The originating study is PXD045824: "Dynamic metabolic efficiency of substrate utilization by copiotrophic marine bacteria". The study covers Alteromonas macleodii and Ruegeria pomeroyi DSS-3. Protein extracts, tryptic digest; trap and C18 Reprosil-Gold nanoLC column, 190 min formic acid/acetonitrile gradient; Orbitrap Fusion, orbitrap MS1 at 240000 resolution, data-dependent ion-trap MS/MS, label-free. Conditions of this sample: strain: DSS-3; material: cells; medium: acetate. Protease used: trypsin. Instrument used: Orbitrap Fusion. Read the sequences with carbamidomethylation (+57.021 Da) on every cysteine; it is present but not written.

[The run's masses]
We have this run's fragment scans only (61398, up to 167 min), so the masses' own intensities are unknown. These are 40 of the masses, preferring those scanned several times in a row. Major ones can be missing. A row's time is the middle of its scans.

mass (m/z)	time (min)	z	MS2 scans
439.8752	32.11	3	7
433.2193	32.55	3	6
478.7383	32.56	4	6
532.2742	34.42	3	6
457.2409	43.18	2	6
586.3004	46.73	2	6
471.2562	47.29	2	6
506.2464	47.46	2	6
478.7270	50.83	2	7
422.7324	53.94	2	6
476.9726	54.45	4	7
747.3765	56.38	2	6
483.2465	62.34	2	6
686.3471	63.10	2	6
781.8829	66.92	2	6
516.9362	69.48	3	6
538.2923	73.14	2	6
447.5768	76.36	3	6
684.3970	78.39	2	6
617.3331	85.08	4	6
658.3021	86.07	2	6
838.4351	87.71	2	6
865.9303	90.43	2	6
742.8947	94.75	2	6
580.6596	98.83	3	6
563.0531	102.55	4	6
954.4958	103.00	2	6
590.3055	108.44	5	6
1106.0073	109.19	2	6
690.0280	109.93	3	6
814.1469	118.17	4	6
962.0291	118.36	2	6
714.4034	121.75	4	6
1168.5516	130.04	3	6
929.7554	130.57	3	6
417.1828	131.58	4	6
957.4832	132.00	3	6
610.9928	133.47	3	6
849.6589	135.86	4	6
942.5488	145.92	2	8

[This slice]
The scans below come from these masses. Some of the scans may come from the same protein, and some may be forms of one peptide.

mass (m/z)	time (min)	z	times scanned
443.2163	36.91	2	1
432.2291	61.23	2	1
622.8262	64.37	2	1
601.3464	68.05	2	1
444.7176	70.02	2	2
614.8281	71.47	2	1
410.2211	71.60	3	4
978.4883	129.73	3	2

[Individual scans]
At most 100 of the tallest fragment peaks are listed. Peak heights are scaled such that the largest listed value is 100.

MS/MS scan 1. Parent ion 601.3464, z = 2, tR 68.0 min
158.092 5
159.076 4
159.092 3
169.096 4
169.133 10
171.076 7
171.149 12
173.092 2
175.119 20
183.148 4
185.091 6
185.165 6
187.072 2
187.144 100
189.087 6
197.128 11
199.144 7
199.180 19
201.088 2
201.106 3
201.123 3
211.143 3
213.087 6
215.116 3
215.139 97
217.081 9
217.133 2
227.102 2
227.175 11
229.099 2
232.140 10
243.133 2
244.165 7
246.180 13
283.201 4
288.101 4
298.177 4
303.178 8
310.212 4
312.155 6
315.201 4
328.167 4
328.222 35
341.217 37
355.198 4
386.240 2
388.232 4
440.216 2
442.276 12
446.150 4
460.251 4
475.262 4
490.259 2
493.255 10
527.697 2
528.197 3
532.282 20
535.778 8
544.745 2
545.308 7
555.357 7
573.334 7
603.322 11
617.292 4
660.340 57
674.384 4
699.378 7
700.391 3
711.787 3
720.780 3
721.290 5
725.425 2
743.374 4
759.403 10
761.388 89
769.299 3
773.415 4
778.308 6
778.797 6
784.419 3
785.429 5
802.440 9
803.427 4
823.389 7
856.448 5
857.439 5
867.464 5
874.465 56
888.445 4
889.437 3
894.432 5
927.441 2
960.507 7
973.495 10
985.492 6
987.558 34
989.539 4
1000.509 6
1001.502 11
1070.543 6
Assigned peaks:
y(1) +R	175.119
y(2) +G	232.140
y(4) +GV	388.232
y(5) +S	475.262
y(6) +G	532.282
y(7) +A	603.322
y(8) +G	660.340
y(9) +T	761.388
y(10) +I	874.465
y(11) +I	987.558
b(2) +TI	215.139
b(3) +I	328.222
y(1)-NH3	158.092
y(2)-NH3	215.116
y(9)-H2O	743.374
y(10)-NH3	857.439
b(2)-H2O	197.128
b(3)-H2O	310.212
a(2)	187.144
internal TG	159.076
internal II-CO	199.180
internal II	227.175
Peptide: TIIITGAGSGVGR, 0.99

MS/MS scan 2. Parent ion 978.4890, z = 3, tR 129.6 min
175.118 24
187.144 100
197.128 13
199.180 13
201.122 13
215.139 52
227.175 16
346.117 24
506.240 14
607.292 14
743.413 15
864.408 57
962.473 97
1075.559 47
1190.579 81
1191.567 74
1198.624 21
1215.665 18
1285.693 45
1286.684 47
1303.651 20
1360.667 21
Assigned peaks:
y(1) +R	175.118
y(4) +EMA	506.240
y(5) +T	607.292
y(9)	962.473
y(10) +I	1075.559
y(11) +D	1190.579
y(12) +I	1303.651
b(2) +TI	215.139
b(7)	743.413
b(12)	1285.693
b(2)-H2O	197.128
a(2)	187.144
internal IS	201.122
internal CGQ	346.117
Peptide: TISLDGRPFNIACGQIDIGNALTEMAR, 0.90

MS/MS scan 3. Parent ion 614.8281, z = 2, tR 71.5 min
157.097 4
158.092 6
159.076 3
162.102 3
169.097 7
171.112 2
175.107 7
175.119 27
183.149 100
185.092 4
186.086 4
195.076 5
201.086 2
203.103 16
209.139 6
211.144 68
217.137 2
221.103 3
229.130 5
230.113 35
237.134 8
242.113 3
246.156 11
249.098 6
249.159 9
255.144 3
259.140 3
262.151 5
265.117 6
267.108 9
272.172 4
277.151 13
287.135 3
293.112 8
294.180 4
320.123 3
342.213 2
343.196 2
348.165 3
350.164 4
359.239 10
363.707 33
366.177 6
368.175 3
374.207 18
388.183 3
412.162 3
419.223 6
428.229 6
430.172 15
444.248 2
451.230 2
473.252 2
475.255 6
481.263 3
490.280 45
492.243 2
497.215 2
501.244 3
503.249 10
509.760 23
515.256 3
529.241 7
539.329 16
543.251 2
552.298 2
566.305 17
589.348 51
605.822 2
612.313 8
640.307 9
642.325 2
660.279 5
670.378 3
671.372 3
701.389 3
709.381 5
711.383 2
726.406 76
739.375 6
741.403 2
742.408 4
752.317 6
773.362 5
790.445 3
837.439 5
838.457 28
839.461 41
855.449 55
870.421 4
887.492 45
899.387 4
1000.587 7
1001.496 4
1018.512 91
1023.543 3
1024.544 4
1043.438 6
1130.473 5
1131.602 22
Assigned peaks:
y(1) +R	175.119
y(2) +A	246.156
y(3) +I	359.239
y(4) +M	490.280
y(5) +V	589.348
y(6) +H	726.406
y(6) 2+	363.707
y(7) +E	855.449
y(7) 2+	428.229
y(8) +Y	1018.512
y(8) 2+	509.760
y(9) +L	1131.602
y(9) 2+	566.305
b(2) +PL	211.144
b(3) +Y	374.207
b(4) +E	503.249
b(5) +H	640.307
b(6) +V	739.375
b(7) +M	870.421
y(1)-NH3	158.092
y(2)-NH3	229.130
y(3)-NH3	342.213
y(4)-NH3	473.252
y(6)-NH3	709.381
y(7)-H2O	837.439
y(7)-H2O 2+	419.223
y(8)-NH3 2+	501.244
a(2)	183.149
a(4)	475.255
a(5)	612.313
a(6)	711.383
prec-H2O 2+	605.822
internal HV-CO	209.139
internal HV	237.134
internal EH-H2O	249.098
internal LY-CO	249.159
internal YE-CO	265.117
internal EH	267.108
internal LY	277.151
internal YE	293.112
internal EHV-H2O	348.165
internal EHV	366.177
internal HVM	368.175
internal YEH-H2O	412.162
internal YEH	430.172
internal EHVM	497.215
internal YEHV	529.241
internal LYEH	543.251
Peptide: PLYEHVMIAR, 0.99
Probably co-isolated: TTGQPAMPGLPR, 2+, precursor 613.32. Ions: b(2) 203.103, y(2) 272.172, b(4) 388.183, y(5) 539.329, y(7) 741.403, y(8) 838.457, y(10) 1023.543

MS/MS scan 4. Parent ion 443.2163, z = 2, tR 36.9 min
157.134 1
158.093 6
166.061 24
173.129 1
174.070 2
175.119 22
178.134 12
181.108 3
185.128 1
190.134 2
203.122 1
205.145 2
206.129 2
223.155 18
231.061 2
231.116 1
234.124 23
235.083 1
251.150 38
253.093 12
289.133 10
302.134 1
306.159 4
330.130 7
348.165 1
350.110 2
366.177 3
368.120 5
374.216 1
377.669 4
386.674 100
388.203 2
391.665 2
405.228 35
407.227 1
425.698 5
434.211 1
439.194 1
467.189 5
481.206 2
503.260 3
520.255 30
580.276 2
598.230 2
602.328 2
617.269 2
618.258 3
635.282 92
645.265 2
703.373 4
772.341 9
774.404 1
Assigned peaks:
y(1) +R	175.119
y(2) +M	306.159
y(3) +V	405.228
y(4) +D	520.255
y(5) +D	635.282
y(6) +H	772.341
y(6) 2+	386.674
b(2) +LH	251.150
b(3) +D	366.177
b(4) +D	481.206
b(5) +V	580.276
y(1)-NH3	158.093
y(2)-NH3	289.133
y(3)-NH3	388.203
y(5)-H2O	617.269
y(5)-NH3	618.258
y(6)-H2O 2+	377.669
b(3)-H2O	348.165
a(2)	223.155
prec-H2O 2+	434.211
internal VM-CO	203.122
internal DD	231.061
internal VM	231.116
internal HD	253.093
internal DDV	330.130
internal HDD	368.120
internal HDDV	467.189
Peptide: LHDDVMR, 0.99

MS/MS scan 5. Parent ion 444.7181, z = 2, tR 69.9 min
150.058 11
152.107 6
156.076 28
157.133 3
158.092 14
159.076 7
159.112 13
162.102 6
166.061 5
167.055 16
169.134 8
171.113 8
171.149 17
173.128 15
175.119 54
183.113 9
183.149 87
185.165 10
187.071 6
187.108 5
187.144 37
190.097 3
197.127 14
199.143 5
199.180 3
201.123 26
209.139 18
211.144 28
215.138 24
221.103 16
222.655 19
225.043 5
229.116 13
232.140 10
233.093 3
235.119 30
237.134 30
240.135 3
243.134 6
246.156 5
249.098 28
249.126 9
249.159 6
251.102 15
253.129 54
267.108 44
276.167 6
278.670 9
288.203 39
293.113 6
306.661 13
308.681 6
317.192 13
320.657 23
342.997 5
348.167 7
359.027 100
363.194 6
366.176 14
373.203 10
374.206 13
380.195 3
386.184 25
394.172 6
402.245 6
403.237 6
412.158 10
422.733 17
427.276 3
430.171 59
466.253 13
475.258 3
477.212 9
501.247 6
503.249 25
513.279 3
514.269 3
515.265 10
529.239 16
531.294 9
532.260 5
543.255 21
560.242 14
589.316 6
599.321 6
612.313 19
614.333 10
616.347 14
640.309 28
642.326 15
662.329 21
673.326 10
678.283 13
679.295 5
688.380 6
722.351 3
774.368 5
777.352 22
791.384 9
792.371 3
Compared with scan 3, the neutral mass is about 340.22 Da lighter. Recurring here: scan 3's b(2), b(3), b(4) and b(5). Shifted by that mass: that scan's y(4) to 150.058 (y(1) here), y(5) to 249.126 (y(2) here), y(6) to 386.184 (y(3) here).
Assigned peaks:
y(1) +M	150.058
y(2) +V	249.126
y(3) +H	386.184
b(2) +PL	211.144
b(3) +Y	374.206
b(4) +E	503.249
b(5) +H	640.309
b(5) 2+	320.657
a(2)	183.149
a(5)	612.313
Peptide: PLYEHVM, 0.75 or another sequence or form, 0.25

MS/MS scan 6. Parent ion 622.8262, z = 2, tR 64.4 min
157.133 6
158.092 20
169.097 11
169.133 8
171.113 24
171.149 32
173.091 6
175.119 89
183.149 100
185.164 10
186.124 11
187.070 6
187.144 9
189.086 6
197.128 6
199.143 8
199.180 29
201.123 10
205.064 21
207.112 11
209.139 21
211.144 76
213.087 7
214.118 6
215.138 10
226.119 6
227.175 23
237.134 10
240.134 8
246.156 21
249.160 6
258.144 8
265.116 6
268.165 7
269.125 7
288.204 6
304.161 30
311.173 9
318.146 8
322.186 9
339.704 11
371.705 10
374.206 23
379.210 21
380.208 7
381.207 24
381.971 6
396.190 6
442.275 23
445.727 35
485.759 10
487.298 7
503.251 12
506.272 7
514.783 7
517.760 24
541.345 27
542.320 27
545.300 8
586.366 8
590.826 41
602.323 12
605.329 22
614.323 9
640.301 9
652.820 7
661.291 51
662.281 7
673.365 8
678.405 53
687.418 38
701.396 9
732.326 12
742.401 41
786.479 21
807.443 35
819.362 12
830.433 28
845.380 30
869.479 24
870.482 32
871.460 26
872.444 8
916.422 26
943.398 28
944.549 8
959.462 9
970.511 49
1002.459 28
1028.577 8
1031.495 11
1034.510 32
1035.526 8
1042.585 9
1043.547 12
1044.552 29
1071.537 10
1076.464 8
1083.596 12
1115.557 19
Relative to scan 3, the neutral mass is about 16.00 Da heavier. Shared peaks include that scan's b(2), b(3), b(4), b(5), y(1) and y(2). Moved by the same mass, divided by the ion's charge: that scan's y(4) to 506.272, y(6) to 742.401, y(6) 2+ to 371.705, y(8) to 1034.510, y(8) 2+ to 517.760.
Assigned peaks:
y(1) +R	175.119
y(2) +A	246.156
y(4) +M(ox)I	506.272
y(6) +HV	742.401
y(6) 2+	371.705
y(8) +YE	1034.510
y(8) 2+	517.760
b(2) +PL	211.144
b(3) +Y	374.206
b(4) +E	503.251
b(5) +H	640.301
y(1)-NH3	158.092
y(4)-CH4SO	442.275
y(5)-CH4SO	541.345
y(6)-CH4SO	678.405
y(6)-CH4SO 2+	339.704
y(7)-CH4SO	807.443
y(8)-CH4SO	970.511
y(8)-CH4SO 2+	485.759
y(9)-CH4SO	1083.596
a(2)	183.149
prec-CH4SO 2+	590.826
Peptide: PLYEHVM(ox)IAR, 0.99
Probably co-isolated: DYHGSTLAAMSAGGQDER, 3+, precursor 622.61. Ions: y(2) 304.161, y(6) 661.291, y(7) 732.326, y(8) 819.362, b(8) 845.380

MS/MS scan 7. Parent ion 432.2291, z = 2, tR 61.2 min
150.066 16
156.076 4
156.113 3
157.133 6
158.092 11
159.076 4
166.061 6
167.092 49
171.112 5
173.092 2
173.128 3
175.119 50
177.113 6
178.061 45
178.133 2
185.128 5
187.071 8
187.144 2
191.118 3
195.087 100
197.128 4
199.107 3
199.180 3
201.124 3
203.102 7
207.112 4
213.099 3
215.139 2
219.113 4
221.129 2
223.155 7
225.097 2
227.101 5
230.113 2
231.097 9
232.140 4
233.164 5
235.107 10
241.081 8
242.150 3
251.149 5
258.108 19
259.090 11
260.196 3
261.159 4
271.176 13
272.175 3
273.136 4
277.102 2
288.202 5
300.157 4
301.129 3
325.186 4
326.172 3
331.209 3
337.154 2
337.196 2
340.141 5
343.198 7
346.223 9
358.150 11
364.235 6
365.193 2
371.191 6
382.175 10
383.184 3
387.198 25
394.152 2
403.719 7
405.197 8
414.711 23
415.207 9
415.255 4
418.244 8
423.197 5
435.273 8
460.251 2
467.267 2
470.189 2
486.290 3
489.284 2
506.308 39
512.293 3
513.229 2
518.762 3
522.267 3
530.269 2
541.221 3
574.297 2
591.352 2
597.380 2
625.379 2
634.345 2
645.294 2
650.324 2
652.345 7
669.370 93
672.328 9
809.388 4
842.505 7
Assigned peaks:
y(1) +R	175.119
y(2) +L	288.202
y(3) +F	435.273
y(4) +A	506.308
y(5) +Y	669.370
y(6) 2+ +H	403.719
b(2) +GH	195.087
b(3) +Y	358.150
y(1)-NH3	158.092
y(2)-NH3	271.176
y(3)-NH3	418.244
y(4)-NH3	489.284
y(5)-NH3	652.345
b(3)-H2O	340.141
a(2)	167.092
internal AF-CO	191.118
internal YA-CO	207.112
internal AF	219.113
internal FL-CO	233.164
internal YA	235.107
internal FL	261.159
internal HY-CO	273.136
internal HY	301.129
internal YAF	382.175
Peptide: GHYAFLR, 0.99

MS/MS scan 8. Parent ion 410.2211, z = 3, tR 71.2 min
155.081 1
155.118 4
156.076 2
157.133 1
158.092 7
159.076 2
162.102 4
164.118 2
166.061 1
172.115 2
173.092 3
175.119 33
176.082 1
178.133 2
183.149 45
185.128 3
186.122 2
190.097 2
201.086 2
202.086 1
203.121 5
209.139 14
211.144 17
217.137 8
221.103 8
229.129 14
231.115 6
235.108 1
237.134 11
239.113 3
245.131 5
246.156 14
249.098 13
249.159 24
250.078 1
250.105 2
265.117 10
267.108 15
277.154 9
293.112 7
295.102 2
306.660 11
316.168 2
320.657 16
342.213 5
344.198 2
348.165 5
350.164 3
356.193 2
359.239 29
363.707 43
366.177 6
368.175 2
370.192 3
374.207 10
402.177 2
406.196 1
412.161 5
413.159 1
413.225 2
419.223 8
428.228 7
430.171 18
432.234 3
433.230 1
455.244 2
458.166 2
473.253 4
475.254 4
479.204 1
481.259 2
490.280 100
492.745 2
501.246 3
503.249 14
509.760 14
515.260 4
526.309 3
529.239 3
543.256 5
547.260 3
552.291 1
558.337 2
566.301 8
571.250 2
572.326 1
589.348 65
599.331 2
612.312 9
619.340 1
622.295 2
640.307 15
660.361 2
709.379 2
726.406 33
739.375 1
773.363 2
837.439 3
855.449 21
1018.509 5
The same neutral mass as scan 3, at another charge and at about the same time. Shared peaks include that scan's y(5), y(6), y(6) 2+, y(7), y(7) 2+, y(8), y(8) 2+ and y(9) 2+.
Assigned peaks:
y(1) +R	175.119
y(2) +A	246.156
y(3) +I	359.239
y(4) +M	490.280
y(5) +V	589.348
y(6) +H	726.406
y(6) 2+	363.707
y(7) +E	855.449
y(7) 2+	428.228
y(8) +Y	1018.509
y(8) 2+	509.760
y(9) 2+ +L	566.301
b(2) +PL	211.144
b(3) +Y	374.207
b(4) +E	503.249
b(5) +H	640.307
b(5) 2+	320.657
b(6) +V	739.375
b(6) 2+	370.192
y(1)-NH3	158.092
y(2)-NH3	229.129
y(3)-NH3	342.213
y(4)-NH3	473.253
y(5)-NH3	572.326
y(6)-NH3	709.379
y(7)-H2O	837.439
y(7)-H2O 2+	419.223
y(8)-NH3 2+	501.246
b(3)-H2O	356.193
b(5)-H2O	622.295
a(2)	183.149
a(4)	475.254
a(5)	612.312
internal IA-CO	157.133
internal IA	185.128
internal VM-CO	203.121
internal HV-CO	209.139
internal MI-CO	217.137
internal VM	231.115
internal HV	237.134
internal EH-CO	239.113
internal MI	245.131
internal EH-H2O	249.098
internal LY-CO	249.159
internal YE-CO	265.117
internal EH	267.108
internal LY	277.154
internal YE	293.112
internal MIA	316.168
internal VMI	344.198
internal EHV-H2O	348.165
internal EHV	366.177
internal HVM	368.175
internal LYE	406.196
internal YEH-H2O	412.161
internal YEH	430.171
internal HVMI	481.259
internal YEHV	529.239
internal LYEH	543.256
Peptide: PLYEHVMIAR, 0.99

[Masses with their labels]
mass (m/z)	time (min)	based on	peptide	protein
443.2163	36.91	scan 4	LHDDVMR	rpsF
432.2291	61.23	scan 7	GHYAFLR	rpsF
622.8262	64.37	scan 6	PLYEHVM(ox)IAR	rpsF
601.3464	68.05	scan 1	TIIITGAGSGVGR	Oxidoreductase, short chain dehydrogenase/reductase family (Q5LQS9)
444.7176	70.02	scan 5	PLYEHVM (uncertain)	rpsF, if the peptide is right
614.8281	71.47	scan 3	PLYEHVMIAR	rpsF
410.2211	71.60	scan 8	PLYEHVMIAR	rpsF
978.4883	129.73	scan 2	TISLDGRPFNIACGQIDIGNALTEMAR	Oxidoreductase, short chain dehydrogenase/reductase family (Q5LQS9)

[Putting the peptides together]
- Scans 1 and 2: 2 peptides of Oxidoreductase, short chain dehydrogenase/reductase family (SPO2409, Q5LQS9). These scans cover residues 14-26 and 173-199 of its 255 residues.
- Scans 3, 4, 6, 7 and 8: 3 peptides of Small ribosomal subunit protein bS6 (rpsF, Q5LR50). These scans cover residues 2-11, 58-64 and 81-87 of its 117 residues. Scan 5 may belong here too.